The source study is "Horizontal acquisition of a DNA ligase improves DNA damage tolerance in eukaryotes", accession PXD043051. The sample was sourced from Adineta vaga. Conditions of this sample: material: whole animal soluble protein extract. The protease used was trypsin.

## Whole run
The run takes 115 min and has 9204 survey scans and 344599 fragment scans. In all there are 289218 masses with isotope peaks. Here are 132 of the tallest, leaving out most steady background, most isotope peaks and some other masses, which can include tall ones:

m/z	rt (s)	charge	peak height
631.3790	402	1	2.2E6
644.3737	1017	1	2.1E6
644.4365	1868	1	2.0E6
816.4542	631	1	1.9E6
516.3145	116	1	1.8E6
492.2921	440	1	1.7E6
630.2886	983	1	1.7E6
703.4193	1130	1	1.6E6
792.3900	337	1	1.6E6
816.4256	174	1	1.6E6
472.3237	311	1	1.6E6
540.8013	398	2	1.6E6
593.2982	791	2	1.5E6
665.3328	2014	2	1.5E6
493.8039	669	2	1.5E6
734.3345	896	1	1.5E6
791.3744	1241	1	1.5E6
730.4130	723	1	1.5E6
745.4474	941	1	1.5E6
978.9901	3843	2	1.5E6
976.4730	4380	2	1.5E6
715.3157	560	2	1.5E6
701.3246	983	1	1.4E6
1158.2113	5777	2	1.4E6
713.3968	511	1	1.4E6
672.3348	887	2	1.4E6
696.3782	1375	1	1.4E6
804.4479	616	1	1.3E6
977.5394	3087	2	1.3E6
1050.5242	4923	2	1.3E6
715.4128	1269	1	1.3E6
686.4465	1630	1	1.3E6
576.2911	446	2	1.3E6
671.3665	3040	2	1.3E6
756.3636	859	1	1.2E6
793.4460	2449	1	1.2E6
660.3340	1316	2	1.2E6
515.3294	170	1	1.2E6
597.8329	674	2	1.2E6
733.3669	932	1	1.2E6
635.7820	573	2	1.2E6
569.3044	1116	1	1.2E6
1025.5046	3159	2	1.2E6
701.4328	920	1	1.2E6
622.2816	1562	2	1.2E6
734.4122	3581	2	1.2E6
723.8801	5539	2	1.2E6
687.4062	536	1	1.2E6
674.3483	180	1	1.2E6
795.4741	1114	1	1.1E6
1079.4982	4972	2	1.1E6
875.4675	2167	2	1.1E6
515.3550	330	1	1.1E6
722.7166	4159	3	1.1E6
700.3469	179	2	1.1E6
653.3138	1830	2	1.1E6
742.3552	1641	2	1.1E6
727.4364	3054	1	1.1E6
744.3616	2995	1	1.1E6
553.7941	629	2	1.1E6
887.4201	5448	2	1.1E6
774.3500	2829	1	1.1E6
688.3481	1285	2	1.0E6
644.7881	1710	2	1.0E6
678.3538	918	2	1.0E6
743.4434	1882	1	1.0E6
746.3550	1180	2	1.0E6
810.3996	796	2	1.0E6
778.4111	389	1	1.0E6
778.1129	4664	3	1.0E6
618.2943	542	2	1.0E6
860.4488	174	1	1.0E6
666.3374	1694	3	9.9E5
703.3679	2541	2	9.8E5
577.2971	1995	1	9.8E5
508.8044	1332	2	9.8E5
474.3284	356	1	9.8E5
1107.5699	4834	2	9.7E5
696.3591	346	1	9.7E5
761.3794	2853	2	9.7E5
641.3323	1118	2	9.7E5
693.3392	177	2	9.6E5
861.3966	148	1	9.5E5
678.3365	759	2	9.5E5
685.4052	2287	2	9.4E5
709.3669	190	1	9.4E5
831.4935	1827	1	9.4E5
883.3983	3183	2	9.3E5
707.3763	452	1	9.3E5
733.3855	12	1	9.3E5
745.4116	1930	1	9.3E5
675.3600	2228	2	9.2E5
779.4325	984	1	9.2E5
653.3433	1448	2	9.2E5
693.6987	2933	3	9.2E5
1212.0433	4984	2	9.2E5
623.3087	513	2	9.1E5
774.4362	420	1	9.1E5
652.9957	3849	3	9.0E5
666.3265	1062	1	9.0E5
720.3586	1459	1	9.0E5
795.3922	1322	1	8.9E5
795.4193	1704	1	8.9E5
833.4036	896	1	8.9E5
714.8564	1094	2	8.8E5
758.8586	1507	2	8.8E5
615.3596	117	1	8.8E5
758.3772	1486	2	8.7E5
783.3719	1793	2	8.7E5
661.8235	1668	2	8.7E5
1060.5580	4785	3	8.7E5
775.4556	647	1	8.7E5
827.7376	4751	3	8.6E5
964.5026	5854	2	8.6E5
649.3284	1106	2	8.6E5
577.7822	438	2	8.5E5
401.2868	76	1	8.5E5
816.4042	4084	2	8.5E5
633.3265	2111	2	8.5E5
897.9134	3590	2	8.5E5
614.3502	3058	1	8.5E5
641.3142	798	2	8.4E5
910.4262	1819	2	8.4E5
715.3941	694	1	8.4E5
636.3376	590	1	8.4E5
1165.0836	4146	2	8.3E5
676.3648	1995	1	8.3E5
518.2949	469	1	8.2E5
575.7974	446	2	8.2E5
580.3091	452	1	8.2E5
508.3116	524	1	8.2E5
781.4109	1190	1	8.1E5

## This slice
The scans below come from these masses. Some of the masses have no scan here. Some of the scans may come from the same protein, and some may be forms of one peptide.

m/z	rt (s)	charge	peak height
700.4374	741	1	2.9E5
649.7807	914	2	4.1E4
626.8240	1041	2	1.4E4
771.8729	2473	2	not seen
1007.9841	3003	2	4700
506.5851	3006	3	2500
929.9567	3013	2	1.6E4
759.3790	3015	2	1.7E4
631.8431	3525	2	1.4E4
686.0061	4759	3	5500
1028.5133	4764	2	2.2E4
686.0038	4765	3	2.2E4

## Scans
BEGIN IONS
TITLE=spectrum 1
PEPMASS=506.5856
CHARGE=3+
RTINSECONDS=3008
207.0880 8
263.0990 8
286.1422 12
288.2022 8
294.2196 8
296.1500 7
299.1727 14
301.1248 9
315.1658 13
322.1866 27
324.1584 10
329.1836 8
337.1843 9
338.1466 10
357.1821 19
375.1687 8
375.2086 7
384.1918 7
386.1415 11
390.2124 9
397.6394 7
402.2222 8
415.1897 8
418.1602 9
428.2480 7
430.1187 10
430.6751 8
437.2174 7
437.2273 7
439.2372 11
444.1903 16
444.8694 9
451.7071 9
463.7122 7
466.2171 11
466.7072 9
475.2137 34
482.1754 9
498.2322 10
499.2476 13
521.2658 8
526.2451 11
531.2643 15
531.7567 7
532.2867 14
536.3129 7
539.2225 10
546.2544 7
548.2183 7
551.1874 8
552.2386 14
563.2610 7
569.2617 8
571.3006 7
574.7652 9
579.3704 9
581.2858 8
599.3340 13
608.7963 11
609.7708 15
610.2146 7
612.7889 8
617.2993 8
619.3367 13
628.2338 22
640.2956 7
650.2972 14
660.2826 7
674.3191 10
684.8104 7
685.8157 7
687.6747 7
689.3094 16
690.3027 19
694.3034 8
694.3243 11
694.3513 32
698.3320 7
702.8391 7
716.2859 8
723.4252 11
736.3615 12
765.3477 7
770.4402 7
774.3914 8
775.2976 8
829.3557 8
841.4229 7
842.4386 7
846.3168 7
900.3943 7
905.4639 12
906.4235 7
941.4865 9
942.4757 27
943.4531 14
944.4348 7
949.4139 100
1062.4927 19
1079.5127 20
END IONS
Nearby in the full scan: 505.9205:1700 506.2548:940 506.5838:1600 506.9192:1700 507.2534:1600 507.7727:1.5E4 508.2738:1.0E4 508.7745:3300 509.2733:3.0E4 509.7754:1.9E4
Potential peptides:
1. LGDAVIPYHDDFR (0.99)
From: a variant or close relative of Dynein heavy chain 1, axonemal (EDS130_LOCUS5585, A0A813TSS1, Adineta ricciae)
Assigned peaks:
- 286.1422: b3
- 322.1866: y2
- 329.1836: a4
- 357.1821: b4
- 437.2174: y3
- 466.7072: y7-NH3²⁺
- 475.2137: y7²⁺
- 531.7567: y8²⁺
- 552.2386: y4
- 581.2858: y9²⁺
- 674.3191: y11²⁺
- 689.3094: y5
- 694.3243: y12-NH3²⁺
- 702.8391: y12²⁺
- 949.4139: y7
- 1062.4927: y8

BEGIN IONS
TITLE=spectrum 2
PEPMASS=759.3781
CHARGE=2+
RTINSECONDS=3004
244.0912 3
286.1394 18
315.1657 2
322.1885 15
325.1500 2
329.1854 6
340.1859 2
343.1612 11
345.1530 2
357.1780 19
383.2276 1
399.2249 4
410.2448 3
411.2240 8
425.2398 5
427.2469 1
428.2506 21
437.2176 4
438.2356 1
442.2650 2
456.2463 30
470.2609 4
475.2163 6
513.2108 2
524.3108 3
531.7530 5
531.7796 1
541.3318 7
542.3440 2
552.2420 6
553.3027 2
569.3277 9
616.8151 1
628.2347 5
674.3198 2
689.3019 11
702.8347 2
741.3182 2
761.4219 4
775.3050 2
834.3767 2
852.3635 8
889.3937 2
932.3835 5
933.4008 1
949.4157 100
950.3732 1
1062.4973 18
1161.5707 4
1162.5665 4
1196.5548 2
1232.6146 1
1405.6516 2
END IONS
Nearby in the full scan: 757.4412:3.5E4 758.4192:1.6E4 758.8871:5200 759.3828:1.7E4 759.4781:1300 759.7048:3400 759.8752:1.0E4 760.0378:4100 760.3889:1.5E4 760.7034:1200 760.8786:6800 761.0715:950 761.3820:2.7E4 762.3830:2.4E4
Same neutral mass as scan 1, at another charge and at about the same time. Shared peaks include that scan's y4, y5, y7, y7²⁺, y8, y8²⁺, y11²⁺ and y12²⁺.
Potential peptides:
1. LGDAVIPYHDDFR (0.99)
From: a variant or close relative of Dynein heavy chain 1, axonemal (EDS130_LOCUS5585, A0A813TSS1, Adineta ricciae)
Assigned peaks:
- 244.0912: internal GDA
- 286.1394: b3
- 322.1885: y2
- 329.1854: a4
- 343.1612: internal GDAV
- 357.1780: b4
- 399.2249: internal DAVI
- 428.2506: a5
- 437.2176: y3
- 438.2356: b5-H2O
- 456.2463: b5
- 475.2163: y7²⁺
- 513.2108: internal PYHD
- 531.7530: y8²⁺
- 541.3318: a6
- 552.2420: y4
- 569.3277: b6
- 616.8151: y10²⁺
- 628.2347: internal PYHDD
- 674.3198: y11²⁺
- 689.3019: y5
- 702.8347: y12²⁺
- 775.3050: internal PYHDDF
- 852.3635: y6
- 932.3835: y7-NH3
- 949.4157: y7
- 1062.4973: y8
- 1161.5707: y9
- 1162.5665: y9 isotope
- 1196.5548: b11
- 1232.6146: y10

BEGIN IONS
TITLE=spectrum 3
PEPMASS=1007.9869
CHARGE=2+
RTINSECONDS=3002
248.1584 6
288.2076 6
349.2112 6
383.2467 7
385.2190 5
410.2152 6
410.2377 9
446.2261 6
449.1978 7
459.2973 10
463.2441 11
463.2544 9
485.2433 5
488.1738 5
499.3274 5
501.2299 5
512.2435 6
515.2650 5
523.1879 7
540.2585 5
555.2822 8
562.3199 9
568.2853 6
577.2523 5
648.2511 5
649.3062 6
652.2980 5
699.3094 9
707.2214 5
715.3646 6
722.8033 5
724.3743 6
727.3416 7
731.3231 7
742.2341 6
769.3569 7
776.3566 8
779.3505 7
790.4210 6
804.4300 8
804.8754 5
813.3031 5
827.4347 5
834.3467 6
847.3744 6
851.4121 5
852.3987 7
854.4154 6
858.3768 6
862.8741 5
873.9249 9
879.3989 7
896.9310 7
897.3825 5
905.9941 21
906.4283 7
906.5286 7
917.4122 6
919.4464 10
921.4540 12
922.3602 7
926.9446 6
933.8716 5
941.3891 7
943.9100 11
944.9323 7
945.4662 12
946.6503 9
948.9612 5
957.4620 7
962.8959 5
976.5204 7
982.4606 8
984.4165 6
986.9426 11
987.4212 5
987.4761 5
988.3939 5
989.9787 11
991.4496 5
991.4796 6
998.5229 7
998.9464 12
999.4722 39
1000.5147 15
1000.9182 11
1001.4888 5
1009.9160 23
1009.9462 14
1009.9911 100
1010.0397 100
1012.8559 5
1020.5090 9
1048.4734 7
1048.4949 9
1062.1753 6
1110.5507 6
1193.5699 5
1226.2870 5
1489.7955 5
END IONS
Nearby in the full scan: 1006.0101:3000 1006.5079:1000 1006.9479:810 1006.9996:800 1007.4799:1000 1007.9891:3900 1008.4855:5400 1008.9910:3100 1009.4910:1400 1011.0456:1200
Potential peptides:
1. RLDEYLEEYNQVNTTK (0.85)
From: a variant or close relative of Dynein heavy chain 1, axonemal (EDS130_LOCUS5585, A0A813TSS1, Adineta ricciae)
Assigned peaks:
- 248.1584: y2
- 349.2112: y3
- 385.2190: b3
- 446.2261: y4-NH3
- 463.2544: y4
- 540.2585: y9-NH3²⁺
- 562.3199: y5
- 727.3416: b11²⁺
- 790.4210: b6
- 804.4300: y7
- 919.4464: b7
- 999.4722: precursor-NH3²⁺
- 1020.5090: a8
- 1048.4949: b8
- 1193.5699: b9-H2O

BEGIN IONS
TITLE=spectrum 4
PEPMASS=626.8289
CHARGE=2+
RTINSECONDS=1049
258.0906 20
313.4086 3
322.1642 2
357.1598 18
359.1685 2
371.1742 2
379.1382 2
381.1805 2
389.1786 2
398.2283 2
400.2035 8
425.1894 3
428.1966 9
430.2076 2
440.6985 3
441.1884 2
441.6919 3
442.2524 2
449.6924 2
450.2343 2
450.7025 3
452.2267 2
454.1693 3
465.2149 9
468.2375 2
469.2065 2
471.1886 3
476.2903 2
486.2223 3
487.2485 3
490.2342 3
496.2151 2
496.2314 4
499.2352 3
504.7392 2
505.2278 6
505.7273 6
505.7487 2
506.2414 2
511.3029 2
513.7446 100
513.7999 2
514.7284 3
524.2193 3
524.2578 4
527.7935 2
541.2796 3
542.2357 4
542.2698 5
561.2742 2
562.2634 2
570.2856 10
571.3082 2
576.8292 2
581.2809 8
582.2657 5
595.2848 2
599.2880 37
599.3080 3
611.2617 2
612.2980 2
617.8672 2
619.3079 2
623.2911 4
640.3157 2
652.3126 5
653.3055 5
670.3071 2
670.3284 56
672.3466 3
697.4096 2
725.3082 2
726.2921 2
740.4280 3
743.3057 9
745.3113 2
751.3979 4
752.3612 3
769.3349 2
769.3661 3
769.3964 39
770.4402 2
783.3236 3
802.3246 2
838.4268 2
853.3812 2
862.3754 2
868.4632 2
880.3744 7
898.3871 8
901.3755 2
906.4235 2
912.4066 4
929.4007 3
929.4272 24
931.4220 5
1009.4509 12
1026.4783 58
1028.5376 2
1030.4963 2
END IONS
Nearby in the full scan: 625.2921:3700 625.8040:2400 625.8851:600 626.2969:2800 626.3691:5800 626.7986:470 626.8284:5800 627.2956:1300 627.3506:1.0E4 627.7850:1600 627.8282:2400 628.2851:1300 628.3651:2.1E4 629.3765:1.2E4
Potential peptides:
1. LLPC[Carbamidomethyl]VAGGSNHK (0.99)
From: Cytochrome c oxidase subunit 4 (EDS130_LOCUS13848, A0A814FB60, Adineta ricciae)
Assigned peaks:
- 258.0906: internal PC[Carbamidomethyl]
- 357.1598: internal PC[Carbamidomethyl]V
- 371.1742: internal LPC[Carbamidomethyl]
- 428.1966: internal PC[Carbamidomethyl]VA
- 465.2149: y9²⁺
- 504.7392: y10-H2O²⁺
- 505.2278: y10-NH3²⁺
- 505.7273: y10-NH3²⁺ isotope
- 513.7446: y10²⁺
- 524.2578: y5-H2O
- 542.2357: internal PC[Carbamidomethyl]VAGG
- 542.2698: y5
- 561.2742: y11-H2O²⁺
- 570.2856: y11²⁺
- 581.2809: y6-H2O
- 582.2657: y6-NH3
- 599.2880: y6
- 652.3126: y7-H2O
- 653.3055: y7-NH3
- 670.3284: y7
- 769.3964: y8
- 912.4066: y9-NH3
- 929.4272: y9
- 1009.4509: y10-NH3
- 1026.4783: y10

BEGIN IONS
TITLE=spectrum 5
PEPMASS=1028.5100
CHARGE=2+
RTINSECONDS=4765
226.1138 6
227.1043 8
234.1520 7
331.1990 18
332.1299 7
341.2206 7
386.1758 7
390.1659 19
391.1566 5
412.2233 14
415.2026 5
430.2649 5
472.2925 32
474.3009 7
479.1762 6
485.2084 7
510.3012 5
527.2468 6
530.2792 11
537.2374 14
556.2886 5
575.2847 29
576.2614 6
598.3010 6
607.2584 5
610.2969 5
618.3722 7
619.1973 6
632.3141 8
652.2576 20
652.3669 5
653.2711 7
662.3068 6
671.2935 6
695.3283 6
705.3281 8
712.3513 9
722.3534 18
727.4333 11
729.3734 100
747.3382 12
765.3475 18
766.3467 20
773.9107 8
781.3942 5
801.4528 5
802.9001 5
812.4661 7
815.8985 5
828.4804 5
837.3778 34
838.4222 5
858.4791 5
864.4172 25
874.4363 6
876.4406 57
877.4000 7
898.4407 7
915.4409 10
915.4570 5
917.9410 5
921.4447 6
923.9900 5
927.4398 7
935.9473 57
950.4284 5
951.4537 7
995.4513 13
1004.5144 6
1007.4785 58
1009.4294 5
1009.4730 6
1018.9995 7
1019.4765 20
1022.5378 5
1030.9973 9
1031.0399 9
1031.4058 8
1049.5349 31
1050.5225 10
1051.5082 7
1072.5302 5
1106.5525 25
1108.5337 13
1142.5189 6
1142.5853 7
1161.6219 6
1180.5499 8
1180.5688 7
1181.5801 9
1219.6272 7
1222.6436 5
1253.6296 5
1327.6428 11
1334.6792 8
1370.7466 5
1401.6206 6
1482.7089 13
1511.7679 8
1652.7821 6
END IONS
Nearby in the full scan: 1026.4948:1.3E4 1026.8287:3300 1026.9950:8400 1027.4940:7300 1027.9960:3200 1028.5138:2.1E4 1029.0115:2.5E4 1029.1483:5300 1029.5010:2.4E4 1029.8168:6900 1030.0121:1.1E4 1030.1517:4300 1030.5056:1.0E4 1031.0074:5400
Potential peptides:
1. GKPEYFDLVMFPC[Carbamidomethyl]PSIR (0.99)
From: Cytochrome c oxidase subunit 4 (EDS130_LOCUS13848, A0A814FB60, Adineta ricciae)
Assigned peaks:
- 227.1043: internal PE
- 390.1659: internal PEY
- 412.2233: b4
- 472.2925: y4
- 537.2374: internal PEYF
- 575.2847: b5
- 632.3141: y5
- 705.3281: b6-NH3
- 712.3513: y6-NH3
- 722.3534: b6
- 729.3734: y6
- 765.3475: internal PEYFDL
- 837.3778: b7
- 876.4406: y7
- 927.4398: y15-NH3²⁺
- 935.9473: y15²⁺
- 1007.4785: y8
- 1049.5349: b9
- 1106.5525: y9
- 1180.5688: b10
- 1181.5801: b10 isotope
- 1219.6272: y10
- 1327.6428: b11
- 1334.6792: y11

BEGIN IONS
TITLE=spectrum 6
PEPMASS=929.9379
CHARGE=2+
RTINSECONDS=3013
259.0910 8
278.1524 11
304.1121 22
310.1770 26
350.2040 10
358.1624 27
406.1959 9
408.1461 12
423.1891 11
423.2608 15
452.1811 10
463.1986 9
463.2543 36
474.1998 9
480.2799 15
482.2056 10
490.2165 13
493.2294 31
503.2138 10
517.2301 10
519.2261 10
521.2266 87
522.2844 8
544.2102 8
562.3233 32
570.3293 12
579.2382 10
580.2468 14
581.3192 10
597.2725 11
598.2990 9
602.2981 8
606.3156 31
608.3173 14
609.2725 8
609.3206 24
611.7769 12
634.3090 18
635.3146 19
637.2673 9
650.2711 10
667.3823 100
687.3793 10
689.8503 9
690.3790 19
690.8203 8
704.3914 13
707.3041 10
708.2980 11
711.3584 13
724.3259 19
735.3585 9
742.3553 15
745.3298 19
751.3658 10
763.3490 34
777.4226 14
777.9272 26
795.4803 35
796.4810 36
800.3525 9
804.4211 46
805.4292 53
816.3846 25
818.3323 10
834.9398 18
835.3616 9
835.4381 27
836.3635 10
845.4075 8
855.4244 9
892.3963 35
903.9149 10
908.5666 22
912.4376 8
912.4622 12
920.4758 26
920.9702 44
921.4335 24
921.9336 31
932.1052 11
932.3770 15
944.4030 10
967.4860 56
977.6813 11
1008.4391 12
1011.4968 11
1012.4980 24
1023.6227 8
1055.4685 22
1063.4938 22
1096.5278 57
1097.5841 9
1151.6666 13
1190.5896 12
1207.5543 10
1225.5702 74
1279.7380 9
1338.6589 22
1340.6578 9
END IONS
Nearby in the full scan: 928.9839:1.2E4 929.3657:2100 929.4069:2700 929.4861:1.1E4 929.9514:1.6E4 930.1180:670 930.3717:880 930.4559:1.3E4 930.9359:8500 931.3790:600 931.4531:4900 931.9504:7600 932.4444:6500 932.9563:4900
Compared with scan 3, the neutral mass is about 156.10 Da lighter. The peaks in common include that scan's y4, y5 and y7. Shifted by that mass: that scan's b6 to 634.3090 (b5 here), b7 to 763.3490 (b6 here), b8 to 892.3963 (b7 here).
Potential peptides:
1. LDEYLEEYNQVNTTK (0.99)
From: a variant or close relative of Dynein heavy chain 1, axonemal (EDS130_LOCUS5585, A0A813TSS1, Adineta ricciae)
Assigned peaks:
- 358.1624: b3
- 406.1959: internal EYL
- 463.2543: y4
- 493.2294: a4
- 503.2138: b4-H2O
- 521.2266: b4
- 562.3233: y5
- 606.3156: a5
- 634.3090: b5
- 690.3790: y6
- 735.3585: a6
- 742.3553: y12-H2O²⁺
- 751.3658: y12²⁺
- 763.3490: b6
- 804.4211: y7
- 892.3963: b7
- 921.4335: precursor-NH3²⁺
- 921.9336: precursor-NH3²⁺ isotope
- 967.4860: y8
- 1055.4685: b8
- 1096.5278: y9
- 1207.5543: y10-H2O
- 1225.5702: y10
- 1338.6589: y11

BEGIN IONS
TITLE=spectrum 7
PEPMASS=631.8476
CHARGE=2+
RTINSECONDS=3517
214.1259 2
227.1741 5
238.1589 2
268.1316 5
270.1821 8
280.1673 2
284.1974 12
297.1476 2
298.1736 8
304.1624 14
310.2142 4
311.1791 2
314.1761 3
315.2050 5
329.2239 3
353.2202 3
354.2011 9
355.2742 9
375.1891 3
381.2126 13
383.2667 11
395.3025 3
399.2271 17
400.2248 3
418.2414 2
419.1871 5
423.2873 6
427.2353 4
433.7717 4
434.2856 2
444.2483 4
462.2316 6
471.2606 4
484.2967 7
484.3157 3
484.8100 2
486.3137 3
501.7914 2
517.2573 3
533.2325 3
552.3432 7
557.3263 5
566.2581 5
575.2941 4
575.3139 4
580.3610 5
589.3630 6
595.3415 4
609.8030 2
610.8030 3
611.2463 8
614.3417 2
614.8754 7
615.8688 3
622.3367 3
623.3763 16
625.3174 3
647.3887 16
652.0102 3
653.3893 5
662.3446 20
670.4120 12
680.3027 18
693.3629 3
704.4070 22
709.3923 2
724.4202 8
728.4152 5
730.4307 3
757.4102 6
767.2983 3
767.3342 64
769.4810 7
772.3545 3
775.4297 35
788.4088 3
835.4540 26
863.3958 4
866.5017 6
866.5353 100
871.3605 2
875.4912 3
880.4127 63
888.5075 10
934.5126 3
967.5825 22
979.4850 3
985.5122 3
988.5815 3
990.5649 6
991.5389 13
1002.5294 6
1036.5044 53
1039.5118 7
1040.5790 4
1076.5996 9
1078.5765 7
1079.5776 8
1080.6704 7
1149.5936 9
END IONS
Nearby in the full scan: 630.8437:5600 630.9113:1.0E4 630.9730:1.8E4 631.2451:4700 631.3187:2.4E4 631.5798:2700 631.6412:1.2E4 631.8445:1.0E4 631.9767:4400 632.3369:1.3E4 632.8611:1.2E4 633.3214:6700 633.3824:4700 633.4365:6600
Potential peptides:
1. ILGVISNFDER (0.90)
From: Uncharacterized protein (BJG266_LOCUS23719, A0A814SBL5, Adineta steineri)
Assigned peaks:
- 227.1741: b2
- 270.1821: internal LGV
- 284.1974: b3
- 304.1624: y2
- 383.2667: b4
- 419.1871: y3
- 566.2581: y4
- 575.2941: y10²⁺
- 680.3027: y5
- 767.3342: y6
- 863.3958: y7-NH3
- 880.4127: y7
- 979.4850: y8
- 1036.5044: y9
- 1149.5936: y10

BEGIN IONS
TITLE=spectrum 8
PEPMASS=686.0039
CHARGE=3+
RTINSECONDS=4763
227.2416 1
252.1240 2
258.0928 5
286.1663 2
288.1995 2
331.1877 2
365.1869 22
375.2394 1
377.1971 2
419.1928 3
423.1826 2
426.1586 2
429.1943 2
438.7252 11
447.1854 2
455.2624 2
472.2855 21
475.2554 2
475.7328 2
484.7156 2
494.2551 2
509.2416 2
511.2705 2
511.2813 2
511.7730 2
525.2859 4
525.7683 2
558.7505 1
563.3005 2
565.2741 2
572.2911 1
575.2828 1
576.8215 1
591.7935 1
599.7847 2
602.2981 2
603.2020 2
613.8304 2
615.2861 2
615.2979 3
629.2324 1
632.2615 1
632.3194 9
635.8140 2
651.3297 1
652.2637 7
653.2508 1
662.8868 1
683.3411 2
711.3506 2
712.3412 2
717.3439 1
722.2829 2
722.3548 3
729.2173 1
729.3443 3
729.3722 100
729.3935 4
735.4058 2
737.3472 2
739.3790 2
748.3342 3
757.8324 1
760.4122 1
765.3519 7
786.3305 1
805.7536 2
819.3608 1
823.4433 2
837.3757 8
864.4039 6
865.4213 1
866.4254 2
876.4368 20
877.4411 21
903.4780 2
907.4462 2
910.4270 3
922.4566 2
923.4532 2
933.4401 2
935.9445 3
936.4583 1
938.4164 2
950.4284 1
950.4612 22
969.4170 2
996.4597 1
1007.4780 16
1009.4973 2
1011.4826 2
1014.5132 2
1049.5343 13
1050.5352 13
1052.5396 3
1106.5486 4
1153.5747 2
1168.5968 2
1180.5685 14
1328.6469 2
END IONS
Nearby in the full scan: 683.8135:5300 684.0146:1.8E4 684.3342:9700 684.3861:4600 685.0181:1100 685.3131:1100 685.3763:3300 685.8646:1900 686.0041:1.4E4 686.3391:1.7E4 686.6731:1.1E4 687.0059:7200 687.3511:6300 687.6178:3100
Same neutral mass as scan 5, at another charge and at about the same time. Recurring here: scan 5's b10, y4, y5, y6, y7, y8, y9 and y15²⁺.
Potential peptides:
1. GKPEYFDLVMFPC[Carbamidomethyl]PSIR (0.99)
From: Cytochrome c oxidase subunit 4 (EDS130_LOCUS13848, A0A814FB60, Adineta ricciae)
Assigned peaks:
- 258.0928: internal PC[Carbamidomethyl]
- 288.1995: y2
- 365.1869: y6²⁺
- 375.2394: y3
- 419.1928: b7²⁺
- 438.7252: y7²⁺
- 455.2624: y4-NH3
- 472.2855: y4
- 475.2554: internal FDLV
- 475.7328: b8²⁺
- 575.2828: b5
- 615.2861: y5-NH3
- 632.3194: y5
- 652.2637: internal PEYFD
- 711.3506: y6-H2O
- 712.3412: y6-NH3
- 722.3548: b6
- 729.3722: y6
- 819.3608: b7-H2O
- 837.3757: b7
- 876.4368: y7
- 877.4411: y7 isotope
- 933.4401: b8-NH3
- 935.9445: y15²⁺
- 950.4612: b8
- 1007.4780: y8
- 1049.5343: b9
- 1050.5352: b9 isotope
- 1106.5486: y9
- 1180.5685: b10

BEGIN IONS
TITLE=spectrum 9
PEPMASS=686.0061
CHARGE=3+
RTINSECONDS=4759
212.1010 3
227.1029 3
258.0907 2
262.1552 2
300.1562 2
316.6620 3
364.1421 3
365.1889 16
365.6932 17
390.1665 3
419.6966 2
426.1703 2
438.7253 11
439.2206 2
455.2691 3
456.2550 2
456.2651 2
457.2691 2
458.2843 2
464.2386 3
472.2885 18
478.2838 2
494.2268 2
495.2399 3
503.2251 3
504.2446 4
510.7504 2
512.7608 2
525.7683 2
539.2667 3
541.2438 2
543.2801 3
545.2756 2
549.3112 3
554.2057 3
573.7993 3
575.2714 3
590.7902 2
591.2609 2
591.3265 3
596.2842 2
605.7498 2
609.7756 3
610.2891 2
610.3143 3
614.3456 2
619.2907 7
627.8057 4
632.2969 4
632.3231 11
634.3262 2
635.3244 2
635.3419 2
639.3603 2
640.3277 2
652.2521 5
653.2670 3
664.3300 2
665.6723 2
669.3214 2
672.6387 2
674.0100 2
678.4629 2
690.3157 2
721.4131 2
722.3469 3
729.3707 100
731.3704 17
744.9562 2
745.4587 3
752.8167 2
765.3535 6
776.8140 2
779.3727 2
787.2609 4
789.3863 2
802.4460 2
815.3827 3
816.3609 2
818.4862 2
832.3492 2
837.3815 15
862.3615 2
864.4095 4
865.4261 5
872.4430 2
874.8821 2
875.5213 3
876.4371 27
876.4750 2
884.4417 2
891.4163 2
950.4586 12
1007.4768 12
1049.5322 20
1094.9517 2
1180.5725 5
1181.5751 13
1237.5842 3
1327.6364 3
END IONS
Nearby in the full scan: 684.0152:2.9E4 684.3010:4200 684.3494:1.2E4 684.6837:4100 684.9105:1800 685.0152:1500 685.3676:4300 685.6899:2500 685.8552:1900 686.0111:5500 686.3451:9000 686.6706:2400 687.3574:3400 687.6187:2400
The same precursor as scan 8 and at about the same time. The peaks in common include scan 8's b10, y4, y5, y6, y6²⁺, y7, y7²⁺ and y8.
Potential peptides:
1. GKPEYFDLVMFPC[Carbamidomethyl]PSIR (0.99)
From: Cytochrome c oxidase subunit 4 (EDS130_LOCUS13848, A0A814FB60, Adineta ricciae)
Assigned peaks:
- 227.1029: internal PE
- 258.0907: internal PC[Carbamidomethyl]
- 316.6620: y5²⁺
- 365.1889: y6²⁺
- 390.1665: internal PEY
- 438.7253: y7²⁺
- 455.2691: y4-NH3
- 472.2885: y4
- 495.2399: y8-H2O²⁺
- 504.2446: y8²⁺
- 590.7902: b10²⁺
- 610.3143: y10²⁺
- 632.3231: y5
- 664.3300: b11²⁺
- 722.3469: b6
- 729.3707: y6
- 837.3815: b7
- 876.4371: y7
- 950.4586: b8
- 1007.4768: y8
- 1049.5322: b9
- 1180.5725: b10
- 1327.6364: b11

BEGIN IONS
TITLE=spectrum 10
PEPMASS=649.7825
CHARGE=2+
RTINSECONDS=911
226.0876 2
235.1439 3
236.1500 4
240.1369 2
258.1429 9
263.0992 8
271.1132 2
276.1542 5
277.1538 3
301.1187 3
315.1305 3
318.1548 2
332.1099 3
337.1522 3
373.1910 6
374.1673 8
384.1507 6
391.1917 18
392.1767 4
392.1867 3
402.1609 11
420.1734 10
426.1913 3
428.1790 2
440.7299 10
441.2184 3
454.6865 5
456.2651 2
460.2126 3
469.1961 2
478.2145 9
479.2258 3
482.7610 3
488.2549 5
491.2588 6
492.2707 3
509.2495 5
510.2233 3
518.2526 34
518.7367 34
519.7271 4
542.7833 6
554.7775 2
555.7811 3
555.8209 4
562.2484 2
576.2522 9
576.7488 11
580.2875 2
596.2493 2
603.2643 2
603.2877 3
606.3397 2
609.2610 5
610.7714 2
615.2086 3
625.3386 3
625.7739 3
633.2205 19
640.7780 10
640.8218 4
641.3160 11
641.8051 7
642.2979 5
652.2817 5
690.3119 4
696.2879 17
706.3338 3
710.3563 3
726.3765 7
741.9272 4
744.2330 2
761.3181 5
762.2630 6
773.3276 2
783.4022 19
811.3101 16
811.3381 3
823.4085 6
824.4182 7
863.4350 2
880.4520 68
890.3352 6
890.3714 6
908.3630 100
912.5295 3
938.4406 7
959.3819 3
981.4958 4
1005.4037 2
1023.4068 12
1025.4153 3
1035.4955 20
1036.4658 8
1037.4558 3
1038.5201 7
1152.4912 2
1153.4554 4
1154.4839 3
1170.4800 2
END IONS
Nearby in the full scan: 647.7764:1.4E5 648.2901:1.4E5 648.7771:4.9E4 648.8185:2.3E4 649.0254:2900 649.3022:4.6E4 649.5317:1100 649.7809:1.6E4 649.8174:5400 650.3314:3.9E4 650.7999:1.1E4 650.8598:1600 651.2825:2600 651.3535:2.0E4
Potential peptides:
1. FDKPDSM[Oxidation]ADEK (0.99)
From: a variant or close relative of Cytochrome c oxidase subunit 4 (EDS130_LOCUS13848, A0A814FB60, Adineta ricciae)
Assigned peaks:
- 258.1429: y2-H2O
- 263.0992: b2
- 276.1542: y2
- 373.1910: b3-H2O
- 374.1673: b3-NH3
- 391.1917: b3
- 454.6865: b8²⁺
- 488.2549: b4
- 510.2233: y9-NH3²⁺
- 518.7367: y9²⁺
- 576.2522: y10²⁺
- 576.7488: y10²⁺ isotope
- 603.2877: b5
- 609.2610: y5
- 633.2205: internal PDSM[Oxidation]AD
- 640.7780: precursor-H2O²⁺
- 690.3119: b6
- 696.2879: y6
- 811.3101: y7
- 890.3714: b8-H2O
- 908.3630: y8
- 1005.4037: b9-H2O
- 1023.4068: b9
- 1036.4658: y9

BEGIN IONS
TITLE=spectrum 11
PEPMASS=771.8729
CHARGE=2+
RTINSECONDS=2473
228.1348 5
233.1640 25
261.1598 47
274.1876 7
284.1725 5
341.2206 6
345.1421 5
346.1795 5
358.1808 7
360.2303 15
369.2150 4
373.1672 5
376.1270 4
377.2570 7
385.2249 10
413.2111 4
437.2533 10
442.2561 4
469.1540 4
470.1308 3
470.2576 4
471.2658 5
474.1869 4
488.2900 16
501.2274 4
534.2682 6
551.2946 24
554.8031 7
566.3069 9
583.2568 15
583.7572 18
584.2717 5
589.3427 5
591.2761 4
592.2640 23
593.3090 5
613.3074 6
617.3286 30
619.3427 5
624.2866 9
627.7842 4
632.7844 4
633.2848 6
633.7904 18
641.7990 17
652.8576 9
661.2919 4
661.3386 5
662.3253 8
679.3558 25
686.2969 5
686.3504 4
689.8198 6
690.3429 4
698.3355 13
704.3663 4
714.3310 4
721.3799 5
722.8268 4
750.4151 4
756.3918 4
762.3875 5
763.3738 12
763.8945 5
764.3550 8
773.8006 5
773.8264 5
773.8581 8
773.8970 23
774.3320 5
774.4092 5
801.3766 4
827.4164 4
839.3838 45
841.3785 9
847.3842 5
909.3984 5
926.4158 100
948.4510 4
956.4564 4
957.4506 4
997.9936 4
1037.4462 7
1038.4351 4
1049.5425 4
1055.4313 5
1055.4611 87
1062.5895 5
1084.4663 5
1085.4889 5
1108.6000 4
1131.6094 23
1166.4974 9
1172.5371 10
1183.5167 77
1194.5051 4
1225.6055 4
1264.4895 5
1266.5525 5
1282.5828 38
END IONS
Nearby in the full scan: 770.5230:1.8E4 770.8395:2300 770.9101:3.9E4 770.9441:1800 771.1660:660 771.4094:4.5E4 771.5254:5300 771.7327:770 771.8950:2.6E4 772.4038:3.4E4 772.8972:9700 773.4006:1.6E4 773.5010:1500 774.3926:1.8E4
Potential peptides:
1. FLVQESC[Carbamidomethyl]QNYVR (0.99)
From: a variant or close relative of Dynein heavy chain 1, axonemal (EDS130_LOCUS5585, A0A813TSS1, Adineta ricciae)
Assigned peaks:
- 228.1348: internal VQ
- 233.1640: a2
- 261.1598: b2
- 274.1876: y2
- 341.2206: internal LVQ
- 345.1421: internal QES
- 360.2303: b3
- 376.1270: internal SC[Carbamidomethyl]Q
- 437.2533: y3
- 471.2658: b4-NH3
- 488.2900: b4
- 534.2682: y4-NH3
- 551.2946: y4
- 583.2568: y9-H2O²⁺
- 583.7572: y9-NH3²⁺
- 592.2640: y9²⁺
- 617.3286: b5
- 632.7844: y10-H2O²⁺
- 633.2848: y10-NH3²⁺
- 641.7990: y10²⁺
- 662.3253: y5-NH3
- 679.3558: y5
- 686.3504: b6-H2O
- 689.8198: y11-NH3²⁺
- 698.3355: y11²⁺
- 704.3663: b6
- 763.3738: precursor-NH3²⁺
- 839.3838: y6
- 909.3984: y7-NH3
- 926.4158: y7
- 1037.4462: y8-H2O
- 1038.4351: y8-NH3
- 1055.4611: y8
- 1166.4974: y9-NH3
- 1183.5167: y9
- 1282.5828: y10

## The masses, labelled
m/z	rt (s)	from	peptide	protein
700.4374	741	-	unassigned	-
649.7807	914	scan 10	FDKPDSM[Oxidation]ADEK	a variant or close relative of Cytochrome c oxidase subunit 4 (A0A814FB60)
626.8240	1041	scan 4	LLPC[Carbamidomethyl]VAGGSNHK	Cytochrome c oxidase subunit 4 (A0A814FB60)
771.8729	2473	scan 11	FLVQESC[Carbamidomethyl]QNYVR	a variant or close relative of Dynein heavy chain 1, axonemal (A0A813TSS1)
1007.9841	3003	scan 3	RLDEYLEEYNQVNTTK	a variant or close relative of Dynein heavy chain 1, axonemal (A0A813TSS1)
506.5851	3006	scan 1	LGDAVIPYHDDFR	a variant or close relative of Dynein heavy chain 1, axonemal (A0A813TSS1)
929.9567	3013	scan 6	LDEYLEEYNQVNTTK	a variant or close relative of Dynein heavy chain 1, axonemal (A0A813TSS1)
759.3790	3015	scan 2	LGDAVIPYHDDFR	a variant or close relative of Dynein heavy chain 1, axonemal (A0A813TSS1)
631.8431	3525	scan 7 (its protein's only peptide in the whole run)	ILGVISNFDER	Uncharacterized protein (A0A814SBL5) (rests on one peptide)
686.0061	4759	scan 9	GKPEYFDLVMFPC[Carbamidomethyl]PSIR	Cytochrome c oxidase subunit 4 (A0A814FB60)
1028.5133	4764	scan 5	GKPEYFDLVMFPC[Carbamidomethyl]PSIR	Cytochrome c oxidase subunit 4 (A0A814FB60)
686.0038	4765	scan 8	GKPEYFDLVMFPC[Carbamidomethyl]PSIR	Cytochrome c oxidase subunit 4 (A0A814FB60)

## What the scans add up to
- Scans 1, 2, 3, 6 and 11: 4 peptides of Dynein heavy chain 1, axonemal (EDS130_LOCUS5585, A0A813TSS1, Adineta ricciae) or of its close relatives.
- Scans 4, 5, 8, 9 and 10: 3 peptides of Cytochrome c oxidase subunit 4 (EDS130_LOCUS13848, A0A814FB60, Adineta ricciae) or of its close relatives.